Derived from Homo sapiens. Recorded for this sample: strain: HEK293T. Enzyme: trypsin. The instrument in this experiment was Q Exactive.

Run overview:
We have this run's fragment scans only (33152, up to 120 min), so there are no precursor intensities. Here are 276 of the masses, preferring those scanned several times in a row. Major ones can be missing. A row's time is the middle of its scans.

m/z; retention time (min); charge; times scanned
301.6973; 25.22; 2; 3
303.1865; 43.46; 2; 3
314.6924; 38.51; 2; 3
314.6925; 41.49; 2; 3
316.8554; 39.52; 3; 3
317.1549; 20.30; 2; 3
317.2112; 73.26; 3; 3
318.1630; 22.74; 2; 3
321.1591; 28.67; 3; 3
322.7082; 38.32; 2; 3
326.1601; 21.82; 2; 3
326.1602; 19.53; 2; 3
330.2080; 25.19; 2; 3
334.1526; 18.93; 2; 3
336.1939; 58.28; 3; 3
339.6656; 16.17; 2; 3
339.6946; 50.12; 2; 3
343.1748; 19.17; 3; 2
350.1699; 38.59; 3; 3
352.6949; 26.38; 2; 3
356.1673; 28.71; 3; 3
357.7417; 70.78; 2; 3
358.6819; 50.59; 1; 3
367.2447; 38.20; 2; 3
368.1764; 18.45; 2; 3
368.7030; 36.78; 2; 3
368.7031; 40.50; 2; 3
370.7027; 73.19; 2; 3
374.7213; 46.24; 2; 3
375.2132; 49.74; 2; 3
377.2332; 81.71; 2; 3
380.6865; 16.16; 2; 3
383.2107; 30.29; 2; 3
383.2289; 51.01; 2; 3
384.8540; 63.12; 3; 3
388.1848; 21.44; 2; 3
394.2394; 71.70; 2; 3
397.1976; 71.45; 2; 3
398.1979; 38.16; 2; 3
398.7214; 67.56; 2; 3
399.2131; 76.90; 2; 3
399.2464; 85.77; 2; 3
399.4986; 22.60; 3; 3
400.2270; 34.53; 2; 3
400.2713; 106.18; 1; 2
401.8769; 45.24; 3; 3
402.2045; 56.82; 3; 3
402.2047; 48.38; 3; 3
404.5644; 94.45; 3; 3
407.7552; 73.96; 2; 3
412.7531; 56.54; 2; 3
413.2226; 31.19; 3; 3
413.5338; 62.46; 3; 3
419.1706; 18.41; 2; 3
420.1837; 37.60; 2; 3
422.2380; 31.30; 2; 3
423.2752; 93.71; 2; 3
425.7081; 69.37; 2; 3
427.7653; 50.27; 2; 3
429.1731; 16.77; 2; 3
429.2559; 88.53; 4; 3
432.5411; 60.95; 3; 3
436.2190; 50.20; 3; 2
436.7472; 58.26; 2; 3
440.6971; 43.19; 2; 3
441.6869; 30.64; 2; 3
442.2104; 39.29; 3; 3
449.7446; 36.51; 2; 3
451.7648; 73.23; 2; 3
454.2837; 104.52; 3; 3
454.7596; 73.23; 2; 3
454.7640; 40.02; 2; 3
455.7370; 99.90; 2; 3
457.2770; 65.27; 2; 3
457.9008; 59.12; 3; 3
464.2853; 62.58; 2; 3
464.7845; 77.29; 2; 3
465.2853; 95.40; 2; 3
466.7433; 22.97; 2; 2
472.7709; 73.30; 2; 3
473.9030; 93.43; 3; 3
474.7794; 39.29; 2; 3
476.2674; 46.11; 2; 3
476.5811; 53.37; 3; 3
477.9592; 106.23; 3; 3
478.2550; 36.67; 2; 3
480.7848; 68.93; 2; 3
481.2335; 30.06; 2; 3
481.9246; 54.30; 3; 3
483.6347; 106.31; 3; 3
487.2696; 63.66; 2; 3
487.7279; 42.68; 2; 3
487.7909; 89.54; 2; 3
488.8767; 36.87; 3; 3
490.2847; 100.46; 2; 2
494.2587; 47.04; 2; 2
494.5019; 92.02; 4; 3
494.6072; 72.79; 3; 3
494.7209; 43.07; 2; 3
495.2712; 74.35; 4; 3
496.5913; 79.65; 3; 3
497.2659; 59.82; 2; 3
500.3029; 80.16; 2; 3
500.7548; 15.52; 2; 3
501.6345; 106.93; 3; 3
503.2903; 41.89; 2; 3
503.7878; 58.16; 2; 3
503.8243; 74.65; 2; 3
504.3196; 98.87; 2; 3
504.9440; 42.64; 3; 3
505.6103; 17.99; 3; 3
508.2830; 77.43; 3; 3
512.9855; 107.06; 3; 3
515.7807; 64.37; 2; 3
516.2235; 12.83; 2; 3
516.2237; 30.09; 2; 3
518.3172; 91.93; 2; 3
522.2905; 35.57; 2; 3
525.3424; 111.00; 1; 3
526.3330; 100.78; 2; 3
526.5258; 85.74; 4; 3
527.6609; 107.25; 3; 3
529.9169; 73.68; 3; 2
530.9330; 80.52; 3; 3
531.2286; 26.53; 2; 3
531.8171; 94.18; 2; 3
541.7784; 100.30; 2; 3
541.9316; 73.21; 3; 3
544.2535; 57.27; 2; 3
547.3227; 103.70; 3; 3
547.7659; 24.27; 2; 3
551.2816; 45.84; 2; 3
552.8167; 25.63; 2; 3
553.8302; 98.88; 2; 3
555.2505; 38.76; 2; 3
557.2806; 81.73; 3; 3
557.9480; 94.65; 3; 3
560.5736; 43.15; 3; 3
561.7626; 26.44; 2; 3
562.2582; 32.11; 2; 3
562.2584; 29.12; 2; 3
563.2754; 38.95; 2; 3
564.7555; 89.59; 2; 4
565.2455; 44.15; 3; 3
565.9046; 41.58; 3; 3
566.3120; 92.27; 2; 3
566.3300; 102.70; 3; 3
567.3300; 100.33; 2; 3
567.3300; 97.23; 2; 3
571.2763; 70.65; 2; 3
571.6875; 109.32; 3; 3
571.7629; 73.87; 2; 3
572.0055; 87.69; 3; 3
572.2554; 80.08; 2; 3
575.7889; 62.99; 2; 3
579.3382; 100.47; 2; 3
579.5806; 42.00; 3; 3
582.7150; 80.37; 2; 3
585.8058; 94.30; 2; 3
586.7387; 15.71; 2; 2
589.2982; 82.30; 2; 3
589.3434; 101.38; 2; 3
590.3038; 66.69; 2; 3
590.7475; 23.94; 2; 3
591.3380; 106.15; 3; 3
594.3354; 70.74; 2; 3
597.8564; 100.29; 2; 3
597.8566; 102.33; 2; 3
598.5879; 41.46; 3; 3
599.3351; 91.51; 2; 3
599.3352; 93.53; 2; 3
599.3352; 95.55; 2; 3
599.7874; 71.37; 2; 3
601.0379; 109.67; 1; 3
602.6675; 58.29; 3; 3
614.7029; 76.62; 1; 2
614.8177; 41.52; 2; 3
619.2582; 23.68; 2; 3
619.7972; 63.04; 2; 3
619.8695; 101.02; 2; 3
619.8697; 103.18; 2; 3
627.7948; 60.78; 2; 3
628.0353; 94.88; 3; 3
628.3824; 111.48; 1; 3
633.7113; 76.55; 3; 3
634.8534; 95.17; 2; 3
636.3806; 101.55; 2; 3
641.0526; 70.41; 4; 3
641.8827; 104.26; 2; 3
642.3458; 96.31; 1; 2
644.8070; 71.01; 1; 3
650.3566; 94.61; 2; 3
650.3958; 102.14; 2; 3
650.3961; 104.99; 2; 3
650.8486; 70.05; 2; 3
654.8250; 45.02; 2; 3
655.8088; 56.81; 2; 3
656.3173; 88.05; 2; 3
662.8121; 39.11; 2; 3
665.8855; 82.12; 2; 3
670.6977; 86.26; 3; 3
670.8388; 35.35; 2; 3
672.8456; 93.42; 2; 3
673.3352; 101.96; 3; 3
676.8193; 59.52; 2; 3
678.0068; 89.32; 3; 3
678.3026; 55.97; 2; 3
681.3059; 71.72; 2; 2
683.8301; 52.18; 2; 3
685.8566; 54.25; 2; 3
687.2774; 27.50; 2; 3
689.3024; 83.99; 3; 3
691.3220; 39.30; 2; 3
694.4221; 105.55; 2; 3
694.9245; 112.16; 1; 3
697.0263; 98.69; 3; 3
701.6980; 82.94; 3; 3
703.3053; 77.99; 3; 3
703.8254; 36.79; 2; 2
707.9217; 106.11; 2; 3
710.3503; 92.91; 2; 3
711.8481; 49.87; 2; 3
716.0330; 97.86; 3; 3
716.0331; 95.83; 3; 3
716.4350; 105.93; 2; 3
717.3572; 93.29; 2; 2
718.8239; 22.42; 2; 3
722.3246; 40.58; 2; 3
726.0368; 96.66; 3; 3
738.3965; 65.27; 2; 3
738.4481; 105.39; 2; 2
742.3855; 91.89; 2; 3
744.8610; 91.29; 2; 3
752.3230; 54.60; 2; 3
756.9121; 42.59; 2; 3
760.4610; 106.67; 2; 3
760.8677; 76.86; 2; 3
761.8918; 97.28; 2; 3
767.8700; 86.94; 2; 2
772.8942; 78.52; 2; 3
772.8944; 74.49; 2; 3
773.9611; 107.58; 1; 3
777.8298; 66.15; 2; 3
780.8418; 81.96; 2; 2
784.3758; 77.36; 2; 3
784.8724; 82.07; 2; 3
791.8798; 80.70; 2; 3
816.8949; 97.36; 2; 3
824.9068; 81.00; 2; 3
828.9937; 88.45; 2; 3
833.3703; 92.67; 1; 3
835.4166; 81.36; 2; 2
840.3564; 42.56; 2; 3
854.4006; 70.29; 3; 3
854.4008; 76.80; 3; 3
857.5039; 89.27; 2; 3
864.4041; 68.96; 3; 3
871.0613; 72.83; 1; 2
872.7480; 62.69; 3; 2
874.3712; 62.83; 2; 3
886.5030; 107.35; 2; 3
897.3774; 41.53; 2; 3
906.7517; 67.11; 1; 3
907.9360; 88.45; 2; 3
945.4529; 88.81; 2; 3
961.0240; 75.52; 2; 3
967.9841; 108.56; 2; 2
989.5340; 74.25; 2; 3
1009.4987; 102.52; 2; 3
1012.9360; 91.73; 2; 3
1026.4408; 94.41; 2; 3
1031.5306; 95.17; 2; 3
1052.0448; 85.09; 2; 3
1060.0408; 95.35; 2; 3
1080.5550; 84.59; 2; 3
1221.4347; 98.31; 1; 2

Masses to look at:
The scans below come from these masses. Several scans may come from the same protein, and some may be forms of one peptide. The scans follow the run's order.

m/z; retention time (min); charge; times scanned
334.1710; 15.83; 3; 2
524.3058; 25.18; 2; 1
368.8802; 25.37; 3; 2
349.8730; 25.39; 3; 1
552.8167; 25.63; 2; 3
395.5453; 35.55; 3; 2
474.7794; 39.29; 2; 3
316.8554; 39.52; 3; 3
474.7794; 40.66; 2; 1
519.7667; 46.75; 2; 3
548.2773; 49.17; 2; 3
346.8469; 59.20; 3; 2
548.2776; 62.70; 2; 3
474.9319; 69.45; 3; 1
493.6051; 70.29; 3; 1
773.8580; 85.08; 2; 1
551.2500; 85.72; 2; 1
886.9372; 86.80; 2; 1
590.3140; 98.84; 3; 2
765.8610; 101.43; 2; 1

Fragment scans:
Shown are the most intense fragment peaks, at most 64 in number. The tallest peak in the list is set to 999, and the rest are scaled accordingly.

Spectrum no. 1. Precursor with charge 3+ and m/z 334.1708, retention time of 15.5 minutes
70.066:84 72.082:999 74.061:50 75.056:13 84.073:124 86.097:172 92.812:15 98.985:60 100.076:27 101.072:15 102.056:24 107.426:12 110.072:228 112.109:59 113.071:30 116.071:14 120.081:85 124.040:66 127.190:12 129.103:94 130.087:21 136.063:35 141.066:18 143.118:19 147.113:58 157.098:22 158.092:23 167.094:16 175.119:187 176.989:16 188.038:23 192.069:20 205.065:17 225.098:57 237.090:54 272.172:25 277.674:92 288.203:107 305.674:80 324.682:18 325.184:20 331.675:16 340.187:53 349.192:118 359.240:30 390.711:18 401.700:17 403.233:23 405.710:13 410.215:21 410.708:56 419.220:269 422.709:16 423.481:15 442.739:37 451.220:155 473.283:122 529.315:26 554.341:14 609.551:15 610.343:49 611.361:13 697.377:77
Ions assigned:
mz,ion
175.12,y1+ +R
288.20,y2+ +I
359.24,y3+ +A
473.28,y4+ +N
610.34,y5+ +H
305.67,y5++
697.38,y6+ +S
349.19,y6++
422.71,y7++ +M(+15.99)
451.22,y8++ +G
157.10,b2+ +VG
158.09,y1-NH3+
340.19,y6-H2O++
390.71,y7-CH4SO++
419.22,y8-CH4SO++
129.10,a2+
205.07,internal GM(+15.99)
225.10,internal SH
72.08,immonium V
86.10,immonium L/I
110.07,immonium H
Matches:
#1 VGM(+15.99)SHNAIR	99%

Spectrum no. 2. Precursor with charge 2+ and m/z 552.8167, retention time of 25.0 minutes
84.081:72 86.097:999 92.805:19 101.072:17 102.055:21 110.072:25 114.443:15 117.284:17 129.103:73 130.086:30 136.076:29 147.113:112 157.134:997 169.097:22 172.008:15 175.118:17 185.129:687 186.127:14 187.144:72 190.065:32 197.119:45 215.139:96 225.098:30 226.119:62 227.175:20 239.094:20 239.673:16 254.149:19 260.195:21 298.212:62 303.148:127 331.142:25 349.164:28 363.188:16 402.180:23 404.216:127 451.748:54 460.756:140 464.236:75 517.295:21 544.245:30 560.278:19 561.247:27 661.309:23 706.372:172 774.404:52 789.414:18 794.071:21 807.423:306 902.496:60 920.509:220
Ions assigned:
mz,ion
147.11,y1+ +K
363.19,y3+ +TD
464.24,y4+ +T
706.37,y6+ +GK(+57.02)
807.42,y7+ +T
404.22,y7++
920.51,y8+ +L
460.76,y8++
517.30,y9++ +I
185.13,b2+ +AI
298.21,b3+ +L
129.10,y1-H2O+
130.09,y1-NH3+
789.41,y7-H2O+
902.50,y8-H2O+
451.75,y8-H2O++
157.13,a2+
187.14,internal LT-CO
215.14,internal LT
227.18,internal IL
84.08,immonium K-NH3
86.10,immonium L/I
Matches:
#1 AILTGK(+57.02)TTDK	75%

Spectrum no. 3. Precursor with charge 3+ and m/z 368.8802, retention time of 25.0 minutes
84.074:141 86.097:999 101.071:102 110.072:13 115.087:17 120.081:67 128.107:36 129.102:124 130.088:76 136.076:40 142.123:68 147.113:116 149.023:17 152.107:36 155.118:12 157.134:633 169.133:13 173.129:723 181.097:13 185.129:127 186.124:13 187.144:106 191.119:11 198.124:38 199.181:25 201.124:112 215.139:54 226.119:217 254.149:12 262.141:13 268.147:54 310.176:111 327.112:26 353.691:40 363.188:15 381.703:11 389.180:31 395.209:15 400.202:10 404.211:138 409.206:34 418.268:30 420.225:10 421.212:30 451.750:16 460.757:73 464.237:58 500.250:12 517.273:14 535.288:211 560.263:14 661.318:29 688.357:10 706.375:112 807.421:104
Ions assigned:
mz,ion
147.11,y1+ +K
262.14,y2+ +D
363.19,y3+ +T
464.24,y4+ +T
706.38,y6+ +GK(+57.02)
353.69,y6++
807.42,y7+ +T
404.21,y7++
460.76,y8++ +L
185.13,b2+ +AI
129.10,y1-H2O+
130.09,y1-NH3+
688.36,y6-H2O+
395.21,y7-H2O++
451.75,y8-H2O++
157.13,a2+
187.14,internal LT-CO
215.14,internal LT
86.10,immonium L/I
Matches:
#1 AILTGK(+57.02)TTDK	75%

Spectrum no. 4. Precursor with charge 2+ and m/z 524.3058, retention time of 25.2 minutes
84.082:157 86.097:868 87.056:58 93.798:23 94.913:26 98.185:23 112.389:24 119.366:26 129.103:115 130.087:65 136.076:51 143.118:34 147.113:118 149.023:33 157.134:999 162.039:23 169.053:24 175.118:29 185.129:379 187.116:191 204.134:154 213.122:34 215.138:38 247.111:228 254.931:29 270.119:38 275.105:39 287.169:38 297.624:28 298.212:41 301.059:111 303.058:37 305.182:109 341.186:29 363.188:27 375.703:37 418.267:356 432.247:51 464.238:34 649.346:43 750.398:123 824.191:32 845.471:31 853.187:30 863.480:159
Ions assigned:
mz,ion
147.11,y1+ +K
363.19,y3+ +TD
464.24,y4+ +T
649.35,y6+ +GK
750.40,y7+ +T
375.70,y7++
863.48,y8+ +L
432.25,y8++
185.13,b2+ +AI
298.21,b3+ +L
129.10,y1-H2O+
130.09,y1-NH3+
845.47,y8-H2O+
157.13,a2+
215.14,internal LT
287.17,internal TGK
84.08,immonium K-NH3
86.10,immonium L/I
Matches:
#1 AILTGKTTDK	99%

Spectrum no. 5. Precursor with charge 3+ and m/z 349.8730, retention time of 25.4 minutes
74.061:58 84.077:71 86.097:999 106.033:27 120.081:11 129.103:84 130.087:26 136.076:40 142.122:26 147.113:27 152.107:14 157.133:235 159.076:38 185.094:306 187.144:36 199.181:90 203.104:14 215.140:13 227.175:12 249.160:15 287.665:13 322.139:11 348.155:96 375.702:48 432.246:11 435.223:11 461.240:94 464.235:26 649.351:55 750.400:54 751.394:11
Same neutral mass as scan 4, at another charge and at about the same time. The peaks in common include scan 4's y1+, y4+, y6+, y7+, y7++ and y8++.
Ions assigned:
mz,ion
147.11,y1+ +K
74.06,y1++
464.24,y4+ +TTD
649.35,y6+ +GK
750.40,y7+ +T
375.70,y7++
432.25,y8++ +L
129.10,y1-H2O+
130.09,y1-NH3+
287.67,y5-H2O++
157.13,a2+
159.08,internal TG
185.09,internal TT-H2O
187.14,internal LT-CO
199.18,internal IL-CO
203.10,internal TT
215.14,internal LT
227.18,internal IL
86.10,immonium L/I
Matches:
#1 AILTGKTTDK	99%

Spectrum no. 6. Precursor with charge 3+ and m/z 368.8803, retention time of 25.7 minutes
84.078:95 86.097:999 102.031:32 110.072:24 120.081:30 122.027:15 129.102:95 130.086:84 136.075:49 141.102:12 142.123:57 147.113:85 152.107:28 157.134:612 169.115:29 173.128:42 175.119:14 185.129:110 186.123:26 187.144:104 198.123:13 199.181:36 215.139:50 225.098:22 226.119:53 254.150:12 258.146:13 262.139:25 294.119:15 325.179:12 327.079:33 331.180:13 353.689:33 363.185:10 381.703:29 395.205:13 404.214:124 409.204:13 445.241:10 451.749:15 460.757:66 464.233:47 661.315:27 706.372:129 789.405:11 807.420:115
Against scan 5, the neutral mass is about 57.02 Da heavier. Shared peaks include that scan's y1+ and y4+. Moved by the same mass, divided by the ion's charge: scan 5's y6+ to 706.37, y7+ to 807.42, y7++ to 404.21, y8++ to 460.76.
Ions assigned:
mz,ion
147.11,y1+ +K
262.14,y2+ +D
363.19,y3+ +T
464.23,y4+ +T
325.18,y5++ +K(+57.02)
706.37,y6+ +G
353.69,y6++
807.42,y7+ +T
404.21,y7++
460.76,y8++ +L
185.13,b2+ +AI
129.10,y1-H2O+
130.09,y1-NH3+
789.41,y7-H2O+
395.21,y7-H2O++
451.75,y8-H2O++
157.13,a2+
187.14,internal LT-CO
215.14,internal LT
445.24,internal TGK(+57.02)T
86.10,immonium L/I
Matches:
#1 AILTGK(+57.02)TTDK	90%

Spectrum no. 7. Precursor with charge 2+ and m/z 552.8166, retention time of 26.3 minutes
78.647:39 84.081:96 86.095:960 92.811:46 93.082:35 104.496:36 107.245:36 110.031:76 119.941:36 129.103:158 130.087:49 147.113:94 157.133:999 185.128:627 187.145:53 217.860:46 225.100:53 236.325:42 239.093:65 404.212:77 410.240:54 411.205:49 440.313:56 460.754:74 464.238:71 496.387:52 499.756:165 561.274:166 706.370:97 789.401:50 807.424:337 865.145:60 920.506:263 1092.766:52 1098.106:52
The same neutral mass as scan 6, at another charge. Shared peaks include scan 6's b2+, y1+, y4+, y6+, y7+, y7++ and y8++.
Ions assigned:
mz,ion
147.11,y1+ +K
464.24,y4+ +TTD
706.37,y6+ +GK(+57.02)
807.42,y7+ +T
404.21,y7++
920.51,y8+ +L
460.75,y8++
185.13,b2+ +AI
129.10,y1-H2O+
130.09,y1-NH3+
789.40,y7-H2O+
157.13,a2+
84.08,immonium K-NH3
86.10,immonium L/I
Matches:
#1 AILTGK(+57.02)TTDK	70%

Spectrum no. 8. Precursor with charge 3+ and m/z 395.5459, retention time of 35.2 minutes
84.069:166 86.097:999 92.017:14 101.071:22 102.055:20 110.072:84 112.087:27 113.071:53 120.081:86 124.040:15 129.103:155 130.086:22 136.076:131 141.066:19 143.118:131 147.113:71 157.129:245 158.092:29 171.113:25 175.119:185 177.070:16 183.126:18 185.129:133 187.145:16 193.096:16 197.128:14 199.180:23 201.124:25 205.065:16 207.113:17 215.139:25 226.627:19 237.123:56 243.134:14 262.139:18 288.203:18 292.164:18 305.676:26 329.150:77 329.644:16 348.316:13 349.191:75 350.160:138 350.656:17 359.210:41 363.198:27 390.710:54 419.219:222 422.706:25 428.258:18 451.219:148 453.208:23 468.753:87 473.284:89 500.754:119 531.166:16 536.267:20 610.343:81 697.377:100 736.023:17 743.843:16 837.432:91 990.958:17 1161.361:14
Against scan 1, the neutral mass is about 184.13 Da heavier. The peaks in common include scan 1's y2+, y4+, y5+, y5++, y6+, y6++, y7++ and y8++.
Ions assigned:
mz,ion
175.12,y1+ +R
288.20,y2+ +I
473.28,y4+ +NA
610.34,y5+ +H
305.68,y5++
697.38,y6+ +S
349.19,y6++
422.71,y7++ +M(+15.99)
451.22,y8++ +G
500.75,y9++ +V
536.27,y10++ +A
185.13,b2+ +LA
158.09,y1-NH3+
390.71,y7-CH4SO++
837.43,y8-CH4SO+
419.22,y8-CH4SO++
468.75,y9-CH4SO++
143.12,internal AV-CO
171.11,internal AV
177.07,internal GM(+15.99)-CO
205.07,internal GM(+15.99)
86.10,immonium L/I
110.07,immonium H
112.09,immonium R-NH3
Matches:
#1 LAVGM(+15.99)SHNAIR	99%

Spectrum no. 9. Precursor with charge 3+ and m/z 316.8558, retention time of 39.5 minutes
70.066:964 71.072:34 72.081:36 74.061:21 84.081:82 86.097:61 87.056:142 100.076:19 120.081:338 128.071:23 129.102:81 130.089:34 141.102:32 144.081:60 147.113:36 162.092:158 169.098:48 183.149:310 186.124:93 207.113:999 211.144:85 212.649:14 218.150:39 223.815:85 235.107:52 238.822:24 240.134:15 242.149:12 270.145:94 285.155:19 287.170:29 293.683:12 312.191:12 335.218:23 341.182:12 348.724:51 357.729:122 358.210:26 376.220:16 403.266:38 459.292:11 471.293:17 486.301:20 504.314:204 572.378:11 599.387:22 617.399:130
Ions assigned:
mz,ion
147.11,y1+ +K
74.06,y1++
218.15,y2+ +A
403.27,y3+ +K(+57.02)
504.31,y4+ +T
617.40,y5+ +L
357.73,y6++ +P
238.82,y6+++
235.11,b2+ +SF
129.10,y1-H2O+
130.09,y1-NH3+
486.30,y4-H2O+
599.39,y5-H2O+
348.72,y6-H2O++
207.11,a2+
183.15,internal PL-CO
211.14,internal PL
287.17,internal TK(+57.02)
312.19,internal PLT
358.21,internal FPL
471.29,internal LTK(+57.02)A
70.07,immonium P
84.08,immonium K-NH3
86.10,immonium L/I
120.08,immonium F
Matches:
#1 SFPLTK(+57.02)AK	90%

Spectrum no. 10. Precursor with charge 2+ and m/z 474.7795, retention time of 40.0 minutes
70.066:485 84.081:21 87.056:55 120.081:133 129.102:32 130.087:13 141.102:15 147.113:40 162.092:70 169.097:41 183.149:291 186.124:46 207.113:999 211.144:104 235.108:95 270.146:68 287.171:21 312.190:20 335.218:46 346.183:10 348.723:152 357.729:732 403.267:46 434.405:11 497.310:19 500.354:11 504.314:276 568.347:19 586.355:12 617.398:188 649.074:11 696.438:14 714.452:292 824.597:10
The same neutral mass as scan 9, in a different charge state and at about the same time. Shared peaks include scan 9's b2+, y1+, y3+, y4+, y5+ and y6++.
Ions assigned:
mz,ion
147.11,y1+ +K
403.27,y3+ +K(+57.02)A
504.31,y4+ +T
617.40,y5+ +L
714.45,y6+ +P
357.73,y6++
235.11,b2+ +SF
129.10,y1-H2O+
130.09,y1-NH3+
696.44,y6-H2O+
348.72,y6-H2O++
207.11,a2+
183.15,internal PL-CO
211.14,internal PL
287.17,internal TK(+57.02)
312.19,internal PLT
497.31,internal PLTK(+57.02)
568.35,internal PLTK(+57.02)A
70.07,immonium P
84.08,immonium K-NH3
120.08,immonium F
Matches:
#1 SFPLTK(+57.02)AK	75%

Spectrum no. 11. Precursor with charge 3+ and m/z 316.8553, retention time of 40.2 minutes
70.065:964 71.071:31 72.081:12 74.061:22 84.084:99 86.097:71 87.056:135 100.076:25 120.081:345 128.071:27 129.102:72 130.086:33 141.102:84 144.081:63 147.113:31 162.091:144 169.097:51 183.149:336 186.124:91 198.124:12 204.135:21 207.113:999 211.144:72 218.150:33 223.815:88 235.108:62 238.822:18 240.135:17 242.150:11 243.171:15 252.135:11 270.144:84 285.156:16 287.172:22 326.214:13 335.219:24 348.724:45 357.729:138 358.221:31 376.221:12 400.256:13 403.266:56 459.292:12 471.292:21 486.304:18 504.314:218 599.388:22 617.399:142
Same precursor as scan 9. Recurring here: that scan's y1+, y1++, y2+, y3+, y4+, y5+, y6++ and y6+++.
Ions assigned:
mz,ion
147.11,y1+ +K
74.06,y1++
218.15,y2+ +A
403.27,y3+ +K(+57.02)
504.31,y4+ +T
617.40,y5+ +L
357.73,y6++ +P
238.82,y6+++
235.11,b2+ +SF
129.10,y1-H2O+
130.09,y1-NH3+
486.30,y4-H2O+
599.39,y5-H2O+
348.72,y6-H2O++
207.11,a2+
183.15,internal PL-CO
211.14,internal PL
287.17,internal TK(+57.02)
400.26,internal LTK(+57.02)
471.29,internal LTK(+57.02)A
70.07,immonium P
86.10,immonium L/I
120.08,immonium F
Matches:
#1 SFPLTK(+57.02)AK	90%

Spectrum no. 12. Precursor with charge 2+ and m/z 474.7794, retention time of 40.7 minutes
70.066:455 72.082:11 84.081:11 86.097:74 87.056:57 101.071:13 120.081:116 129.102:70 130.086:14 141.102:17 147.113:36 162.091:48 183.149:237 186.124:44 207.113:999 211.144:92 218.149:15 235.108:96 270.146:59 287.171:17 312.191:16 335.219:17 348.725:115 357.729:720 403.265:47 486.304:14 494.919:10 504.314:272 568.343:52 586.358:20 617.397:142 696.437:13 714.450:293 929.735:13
Same neutral mass as scan 11, at another charge and at about the same time. The peaks in common include that scan's b2+, y1+, y2+, y3+, y4+, y5+ and y6++.
Ions assigned:
mz,ion
147.11,y1+ +K
218.15,y2+ +A
403.27,y3+ +K(+57.02)
504.31,y4+ +T
617.40,y5+ +L
714.45,y6+ +P
357.73,y6++
235.11,b2+ +SF
129.10,y1-H2O+
130.09,y1-NH3+
486.30,y4-H2O+
696.44,y6-H2O+
348.73,y6-H2O++
207.11,a2+
183.15,internal PL-CO
211.14,internal PL
287.17,internal TK(+57.02)
312.19,internal PLT
568.34,internal PLTK(+57.02)A
70.07,immonium P
84.08,immonium K-NH3
86.10,immonium L/I
120.08,immonium F
Matches:
#1 SFPLTK(+57.02)AK	90%

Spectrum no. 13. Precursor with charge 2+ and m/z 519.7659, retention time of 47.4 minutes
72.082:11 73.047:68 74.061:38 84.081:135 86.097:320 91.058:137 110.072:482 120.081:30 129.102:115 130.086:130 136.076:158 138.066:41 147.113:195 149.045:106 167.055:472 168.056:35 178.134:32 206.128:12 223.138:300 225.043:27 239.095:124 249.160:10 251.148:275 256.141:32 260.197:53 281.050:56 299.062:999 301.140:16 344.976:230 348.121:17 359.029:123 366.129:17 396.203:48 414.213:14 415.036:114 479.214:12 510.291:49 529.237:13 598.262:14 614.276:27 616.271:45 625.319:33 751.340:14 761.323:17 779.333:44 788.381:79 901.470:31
Ions assigned:
mz,ion
147.11,y1+ +K
260.20,y2+ +I
510.29,y4+ +SY
625.32,y5+ +D
788.38,y6+ +Y
901.47,y7+ +L
251.15,b2+ +HL
414.21,b3+ +Y
529.24,b4+ +D
616.27,b5+ +S
779.33,b6+ +Y
129.10,y1-H2O+
130.09,y1-NH3+
396.20,b3-H2O+
598.26,b5-H2O+
761.32,b6-H2O+
751.34,a6+
348.12,internal YDS-H2O
366.13,internal YDS
479.21,internal LYDS
84.08,immonium K-NH3
86.10,immonium L/I
110.07,immonium H
136.08,immonium Y
Matches:
#1 HLYDSYIK	99%

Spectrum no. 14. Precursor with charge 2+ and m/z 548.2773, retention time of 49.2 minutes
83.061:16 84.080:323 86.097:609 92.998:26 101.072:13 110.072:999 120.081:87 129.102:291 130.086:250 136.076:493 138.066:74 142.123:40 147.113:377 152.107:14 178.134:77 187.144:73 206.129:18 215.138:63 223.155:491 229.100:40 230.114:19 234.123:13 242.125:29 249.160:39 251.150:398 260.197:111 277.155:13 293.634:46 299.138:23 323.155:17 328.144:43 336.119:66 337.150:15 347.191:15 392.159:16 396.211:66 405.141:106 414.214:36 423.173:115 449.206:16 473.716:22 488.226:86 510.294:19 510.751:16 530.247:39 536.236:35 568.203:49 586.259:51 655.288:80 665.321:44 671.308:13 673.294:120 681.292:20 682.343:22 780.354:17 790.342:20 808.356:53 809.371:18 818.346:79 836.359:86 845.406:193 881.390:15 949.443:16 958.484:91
Compared with scan 13, the neutral mass is about 57.02 Da heavier. Shared peaks include that scan's b2+, b3+, y1+, y2+ and y4+. Moved by the same mass: that scan's b4+ to 586.26, b5+ to 673.29, b6+ to 836.36, y5+ to 682.34, y6+ to 845.41.
Ions assigned:
mz,ion
147.11,y1+ +K
260.20,y2+ +I
510.29,y4+ +SY
682.34,y5+ +D(+57.02)
845.41,y6+ +Y
958.48,y7+ +L
251.15,b2+ +HL
414.21,b3+ +Y
586.26,b4+ +D(+57.02)
293.63,b4++
673.29,b5+ +S
337.15,b5++
836.36,b6+ +Y
949.44,b7+ +I
129.10,y1-H2O+
130.09,y1-NH3+
665.32,y5-NH3+
655.29,b5-H2O+
328.14,b5-H2O++
818.35,b6-H2O+
223.16,a2+
249.16,internal LY-CO
277.16,internal LY
336.12,internal YD(+57.02)
449.21,internal LYD(+57.02)
536.24,internal LYD(+57.02)S
84.08,immonium K-NH3
86.10,immonium L/I
110.07,immonium H
136.08,immonium Y
Matches:
#1 HLYD(+57.02)SYIK	90%

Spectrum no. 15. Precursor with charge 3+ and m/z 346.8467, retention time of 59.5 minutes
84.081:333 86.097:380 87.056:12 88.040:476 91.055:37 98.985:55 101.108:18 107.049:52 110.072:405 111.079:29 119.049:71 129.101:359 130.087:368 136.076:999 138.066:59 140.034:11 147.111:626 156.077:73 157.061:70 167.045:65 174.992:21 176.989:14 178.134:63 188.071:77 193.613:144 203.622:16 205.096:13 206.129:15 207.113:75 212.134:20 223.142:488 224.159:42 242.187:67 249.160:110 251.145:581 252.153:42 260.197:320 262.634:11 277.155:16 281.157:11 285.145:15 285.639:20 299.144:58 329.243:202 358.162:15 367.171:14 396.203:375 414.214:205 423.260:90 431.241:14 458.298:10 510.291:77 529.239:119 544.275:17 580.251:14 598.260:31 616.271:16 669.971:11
The same neutral mass as scan 13, in a different charge state, but 12 min later. Shared peaks include that scan's b2+, b3+, b4+, b5+, y1+, y2+ and y4+.
Ions assigned:
mz,ion
147.11,y1+ +K
260.20,y2+ +I
423.26,y3+ +Y
212.13,y3++
510.29,y4+ +S
251.15,b2+ +HL
414.21,b3+ +Y
529.24,b4+ +D
616.27,b5+ +S
129.10,y1-H2O+
130.09,y1-NH3+
242.19,y2-H2O+
203.62,y3-NH3++
396.20,b3-H2O+
598.26,b5-H2O+
249.16,internal LY-CO
277.16,internal LY
84.08,immonium K-NH3
86.10,immonium L/I
88.04,immonium D
101.11,immonium K
110.07,immonium H
136.08,immonium Y
Matches:
#1 HLYDSYIK	99%

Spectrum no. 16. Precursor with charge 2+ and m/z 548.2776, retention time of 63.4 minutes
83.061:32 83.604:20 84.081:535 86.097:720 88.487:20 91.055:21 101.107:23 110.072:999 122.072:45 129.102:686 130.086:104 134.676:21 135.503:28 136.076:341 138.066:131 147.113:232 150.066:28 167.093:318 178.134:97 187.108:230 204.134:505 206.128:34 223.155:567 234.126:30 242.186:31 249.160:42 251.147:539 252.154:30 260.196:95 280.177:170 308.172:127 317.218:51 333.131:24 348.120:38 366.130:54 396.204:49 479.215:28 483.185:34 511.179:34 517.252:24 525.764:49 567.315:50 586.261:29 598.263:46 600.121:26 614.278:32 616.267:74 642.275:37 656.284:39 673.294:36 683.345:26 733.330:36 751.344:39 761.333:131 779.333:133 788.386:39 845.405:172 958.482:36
Ions assigned: none made
Matches: unknown

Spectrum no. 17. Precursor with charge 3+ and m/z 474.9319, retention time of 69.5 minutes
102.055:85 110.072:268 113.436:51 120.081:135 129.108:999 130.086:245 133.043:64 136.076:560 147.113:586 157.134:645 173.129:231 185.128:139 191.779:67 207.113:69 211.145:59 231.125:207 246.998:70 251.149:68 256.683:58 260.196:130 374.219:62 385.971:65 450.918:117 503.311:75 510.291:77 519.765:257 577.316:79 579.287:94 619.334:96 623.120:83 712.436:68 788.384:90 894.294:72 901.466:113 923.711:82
Ions assigned:
mz,ion
147.11,y1+ +K
260.20,y2+ +I
510.29,y4+ +SY
788.38,y6+ +YD
901.47,y7+ +L
519.77,y8++ +H
619.33,y10++ +AK
450.92,y11+++ +L
185.13,b2+ +AL
130.09,y1-NH3+
503.31,b5-H2O+
157.13,a2+
251.15,internal HL
110.07,immonium H
136.08,immonium Y
Matches:
#1 ALAKHLYDSYIK at M+1	99%

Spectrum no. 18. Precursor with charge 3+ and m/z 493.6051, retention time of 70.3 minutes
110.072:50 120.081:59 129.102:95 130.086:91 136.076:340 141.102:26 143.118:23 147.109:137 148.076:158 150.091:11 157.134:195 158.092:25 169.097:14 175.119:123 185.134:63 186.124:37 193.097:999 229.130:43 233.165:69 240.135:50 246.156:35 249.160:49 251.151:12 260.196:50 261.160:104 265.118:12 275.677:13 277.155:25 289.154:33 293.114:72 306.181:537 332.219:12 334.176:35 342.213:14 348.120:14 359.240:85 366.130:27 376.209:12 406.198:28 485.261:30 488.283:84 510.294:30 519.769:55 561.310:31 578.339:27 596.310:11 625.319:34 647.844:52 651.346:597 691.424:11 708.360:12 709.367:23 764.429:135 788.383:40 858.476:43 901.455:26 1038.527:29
Relative to scan 14, the neutral mass is about 383.25 Da heavier. Recurring here: scan 14's y2+ and y4+. Moved by the same mass, divided by the ion's charge: that scan's b4++ to 485.26 (b8++ here).
Ions assigned:
mz,ion
260.20,y2+ +IK
510.29,y4+ +SY
625.32,y5+ +D
788.38,y6+ +Y
1038.53,y8+ +HL
519.77,y8++
647.84,y10++ +AK(+57.02)
578.34,b5+
691.42,b6+ +L
485.26,b8++ +YD
129.10,y1-H2O+
130.09,y1-NH3+
561.31,b5-NH3+
157.13,a2+
348.12,internal YDS-H2O
366.13,internal YDS
110.07,immonium H
136.08,immonium Y
Matches:
#1 ALAK(+57.02)HLYDSYIK	70%

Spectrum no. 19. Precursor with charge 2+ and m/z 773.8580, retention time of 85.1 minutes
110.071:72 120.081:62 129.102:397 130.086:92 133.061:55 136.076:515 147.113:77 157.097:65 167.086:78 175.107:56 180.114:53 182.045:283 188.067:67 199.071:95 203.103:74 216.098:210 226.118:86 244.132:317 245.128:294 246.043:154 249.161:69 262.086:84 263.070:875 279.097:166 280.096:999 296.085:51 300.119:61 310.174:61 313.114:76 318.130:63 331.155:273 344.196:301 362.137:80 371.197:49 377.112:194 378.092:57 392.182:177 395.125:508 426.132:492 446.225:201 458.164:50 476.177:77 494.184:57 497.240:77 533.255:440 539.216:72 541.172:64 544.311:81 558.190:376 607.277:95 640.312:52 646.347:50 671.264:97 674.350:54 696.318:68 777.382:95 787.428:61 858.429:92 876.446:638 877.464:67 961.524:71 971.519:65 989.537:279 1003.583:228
Ions assigned:
mz,ion
133.06,y1+ +N
280.10,y2+ +M(+15.99)
395.13,y3+ +D
558.19,y4+ +Y
671.26,y5+ +I
203.10,b2+ +TT
318.13,b3+ +D
446.23,b4+ +K
533.26,b5+ +S
777.38,b7+ +PF
876.45,b8+ +V
989.54,b9+ +I
216.10,y2-CH4SO+
262.09,y2-H2O+
263.07,y2-NH3+
377.11,y3-H2O+
378.09,y3-NH3+
607.28,y5-CH4SO+
300.12,b3-H2O+
858.43,b8-H2O+
971.52,b9-H2O+
175.11,a2+
244.13,internal DK
245.13,internal PF
279.10,internal YD
344.20,internal PFV
392.18,internal IYD
426.13,internal YDM(+15.99)
539.22,internal IYDM(+15.99)
120.08,immonium F
136.08,immonium Y
Matches:
#1 TTDKSPFVIYDM(+15.99)N	99%

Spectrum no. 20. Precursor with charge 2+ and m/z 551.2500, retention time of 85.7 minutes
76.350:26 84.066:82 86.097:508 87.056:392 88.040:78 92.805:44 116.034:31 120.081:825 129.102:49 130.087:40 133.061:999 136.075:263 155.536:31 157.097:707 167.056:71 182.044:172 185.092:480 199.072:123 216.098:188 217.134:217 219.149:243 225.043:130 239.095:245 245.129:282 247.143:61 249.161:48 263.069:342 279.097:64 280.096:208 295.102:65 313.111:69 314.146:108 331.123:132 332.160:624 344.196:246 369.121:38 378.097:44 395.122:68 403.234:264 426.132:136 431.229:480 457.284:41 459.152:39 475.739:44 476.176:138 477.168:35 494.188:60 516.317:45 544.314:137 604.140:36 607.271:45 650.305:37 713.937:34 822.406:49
Relative to scan 19, this peptide measures about 445.22 Da lighter. Recurring here: scan 19's y1+, y2+ and y3+. Moved by the same mass: that scan's b7+ to 332.16 (b3+ here), b8+ to 431.23 (b4+ here), b9+ to 544.31 (b5+ here).
Ions assigned:
mz,ion
133.06,y1+ +N
280.10,y2+ +M(+15.99)
395.12,y3+ +D
185.09,b2+ +SP
332.16,b3+ +F
431.23,b4+ +V
544.31,b5+ +I
822.41,b7+ +YD
116.03,y1-NH3+
216.10,y2-CH4SO+
263.07,y2-NH3+
331.12,y3-CH4SO+
378.10,y3-NH3+
494.19,y4-CH4SO+
607.27,y5-CH4SO+
314.15,b3-H2O+
157.10,a2+
403.23,a4+
516.32,a5+
217.13,internal PF-CO
219.15,internal FV-CO
245.13,internal PF
247.14,internal FV
279.10,internal YD
344.20,internal PFV
426.13,internal YDM(+15.99)
457.28,internal PFVI
86.10,immonium L/I
87.06,immonium N
88.04,immonium D
120.08,immonium F
136.08,immonium Y
Matches:
#1 SPFVIYDM(+15.99)N	99%

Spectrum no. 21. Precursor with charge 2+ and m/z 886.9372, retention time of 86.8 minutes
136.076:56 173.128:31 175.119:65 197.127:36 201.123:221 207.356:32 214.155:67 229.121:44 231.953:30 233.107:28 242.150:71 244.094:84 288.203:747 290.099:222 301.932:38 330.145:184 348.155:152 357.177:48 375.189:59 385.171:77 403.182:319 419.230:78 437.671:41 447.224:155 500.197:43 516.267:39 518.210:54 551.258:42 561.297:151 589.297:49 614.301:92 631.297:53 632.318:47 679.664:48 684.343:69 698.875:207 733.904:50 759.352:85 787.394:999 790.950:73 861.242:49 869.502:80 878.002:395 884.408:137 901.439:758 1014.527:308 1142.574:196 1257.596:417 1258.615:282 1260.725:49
Ions assigned:
mz,ion
175.12,y1+ +R
288.20,y2+ +L
561.30,y5+ +SAD
787.39,y7+ +PE
901.44,y8+ +N
1014.53,y9+ +L
1142.57,y10+ +Q
1257.60,y11+ +D
201.12,b2+ +IS
403.18,b4+ +SD
516.27,b5+ +I
631.30,b6+ +D
759.35,b7+ +Q
884.41,y8-NH3+
385.17,b4-H2O+
173.13,a2+
375.19,a4+
214.16,internal QL-CO
229.12,internal DI
242.15,internal QL
244.09,internal DQ
290.10,internal SSD
357.18,internal IDQ
500.20,internal PESAD
Matches:
#1 ISSDIDQLNPESADLR	99%

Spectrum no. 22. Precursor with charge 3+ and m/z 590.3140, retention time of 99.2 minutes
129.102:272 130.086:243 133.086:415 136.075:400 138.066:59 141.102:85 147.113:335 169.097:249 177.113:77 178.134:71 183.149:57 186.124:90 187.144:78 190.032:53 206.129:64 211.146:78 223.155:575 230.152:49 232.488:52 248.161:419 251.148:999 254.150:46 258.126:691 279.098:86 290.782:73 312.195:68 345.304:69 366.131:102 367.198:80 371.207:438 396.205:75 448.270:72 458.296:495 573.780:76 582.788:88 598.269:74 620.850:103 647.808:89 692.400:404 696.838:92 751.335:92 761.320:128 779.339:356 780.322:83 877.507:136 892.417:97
Relative to scan 13, this peptide measures about 730.40 Da heavier. Shared peaks include that scan's b2+, b6+ and y1+.
Ions assigned:
mz,ion
147.11,y1+ +K
248.16,y2+ +T
458.30,y4+ +PL
692.40,y6+ +SF
877.51,y7+ +K(+57.02)
620.85,y10++ +SYI
251.15,b2+ +HL
779.34,b6+
892.42,b7+ +I
582.79,b9++ +K(+57.02)S
129.10,y1-H2O+
130.09,y1-NH3+
230.15,y2-H2O+
396.21,b3-H2O+
598.27,b5-H2O+
761.32,b6-H2O+
573.78,b9-H2O++
647.81,b10-NH3++
223.16,a2+
751.34,a6+
183.15,internal PL-CO
211.15,internal PL
279.10,internal YD
366.13,internal YDS
136.08,immonium Y
Matches:
#1 HLYDSYIK(+57.02)SFPLTK	90%

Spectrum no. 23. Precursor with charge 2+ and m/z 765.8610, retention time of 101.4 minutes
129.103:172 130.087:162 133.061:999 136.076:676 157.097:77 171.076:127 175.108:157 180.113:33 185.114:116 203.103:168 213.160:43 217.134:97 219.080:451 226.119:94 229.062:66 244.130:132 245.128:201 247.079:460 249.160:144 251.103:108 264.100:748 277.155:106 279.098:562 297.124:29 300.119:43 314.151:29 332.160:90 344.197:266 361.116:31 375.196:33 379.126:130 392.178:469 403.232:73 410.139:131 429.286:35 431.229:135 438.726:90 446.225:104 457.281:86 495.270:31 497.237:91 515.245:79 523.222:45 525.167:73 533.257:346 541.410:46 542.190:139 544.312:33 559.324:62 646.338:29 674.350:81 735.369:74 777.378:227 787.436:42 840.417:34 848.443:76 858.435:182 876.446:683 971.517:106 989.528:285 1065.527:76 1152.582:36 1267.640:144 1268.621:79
Compared with scan 19, this peptide measures about 15.99 Da lighter. The peaks in common include that scan's b2+, b4+, b5+, b7+, b8+, b9+ and y1+. Moved by the same mass: that scan's y2+ to 264.10, y3+ to 379.13, y4+ to 542.19.
Ions assigned:
mz,ion
133.06,y1+ +N
264.10,y2+ +M
379.13,y3+ +D
542.19,y4+ +Y
203.10,b2+ +TT
446.23,b4+ +DK
533.26,b5+ +S
777.38,b7+ +PF
876.45,b8+ +V
438.73,b8++
989.53,b9+ +I
495.27,b9++
1152.58,b10+ +Y
361.12,y3-H2O+
525.17,y4-NH3+
300.12,b3-H2O+
515.25,b5-H2O+
858.44,b8-H2O+
971.52,b9-H2O+
175.11,a2+
213.16,internal VI
217.13,internal PF-CO
244.13,internal DK
245.13,internal PF
249.16,internal IY-CO
251.10,internal YD-CO
277.16,internal IY
279.10,internal YD
314.15,internal SPF-H2O
332.16,internal SPF
344.20,internal PFV
410.14,internal YDM
431.23,internal SPFV
457.28,internal PFVI
523.22,internal IYDM
735.37,internal PFVIYD
136.08,immonium Y
Matches:
#1 TTDKSPFVIYDMN	99%

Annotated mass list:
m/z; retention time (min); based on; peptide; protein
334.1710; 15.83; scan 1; VGM(+15.99)SHNAIR; PPARG (or a close relative)
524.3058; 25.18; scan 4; AILTGKTTDK; PPARG
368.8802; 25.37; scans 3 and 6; AILTGK(+57.02)TTDK; PPARG
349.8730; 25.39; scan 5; AILTGKTTDK; PPARG
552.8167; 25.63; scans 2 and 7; AILTGK(+57.02)TTDK (uncertain); PPARG, if the peptide is right
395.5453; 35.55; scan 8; LAVGM(+15.99)SHNAIR; PPARG
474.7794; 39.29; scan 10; SFPLTK(+57.02)AK (uncertain); PPARG, if the peptide is right
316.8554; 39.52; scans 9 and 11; SFPLTK(+57.02)AK; PPARG
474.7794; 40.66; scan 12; SFPLTK(+57.02)AK; PPARG
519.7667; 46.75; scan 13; HLYDSYIK; PPARG
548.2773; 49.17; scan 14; HLYD(+57.02)SYIK; PPARG
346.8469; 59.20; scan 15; HLYDSYIK; PPARG
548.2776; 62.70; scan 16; not assigned; -
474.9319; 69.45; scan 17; ALAKHLYDSYIK at M+1; PPARG
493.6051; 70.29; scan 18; ALAK(+57.02)HLYDSYIK (uncertain); PPARG, if the peptide is right
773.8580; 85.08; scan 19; TTDKSPFVIYDM(+15.99)N; PPARG
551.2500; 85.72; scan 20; SPFVIYDM(+15.99)N; PPARG
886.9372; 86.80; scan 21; ISSDIDQLNPESADLR; PPARG
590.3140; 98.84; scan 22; HLYDSYIK(+57.02)SFPLTK; PPARG
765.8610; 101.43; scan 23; TTDKSPFVIYDMN; PPARG

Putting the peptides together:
- Scans 1, 4, 5, 6, 8, 9, 11, 12, 13, 14, 15, 17, 19, 20, 21, 22 and 23: 10 peptides of Peroxisome proliferator-activated receptor gamma (PPARG, P37231). These scans cover residues 199-209, 225-260 and 263-281 of its 505 residues. 1 of the peptides could also come from a close relative. Scans 2, 3, 7, 10 and 18 may belong here too.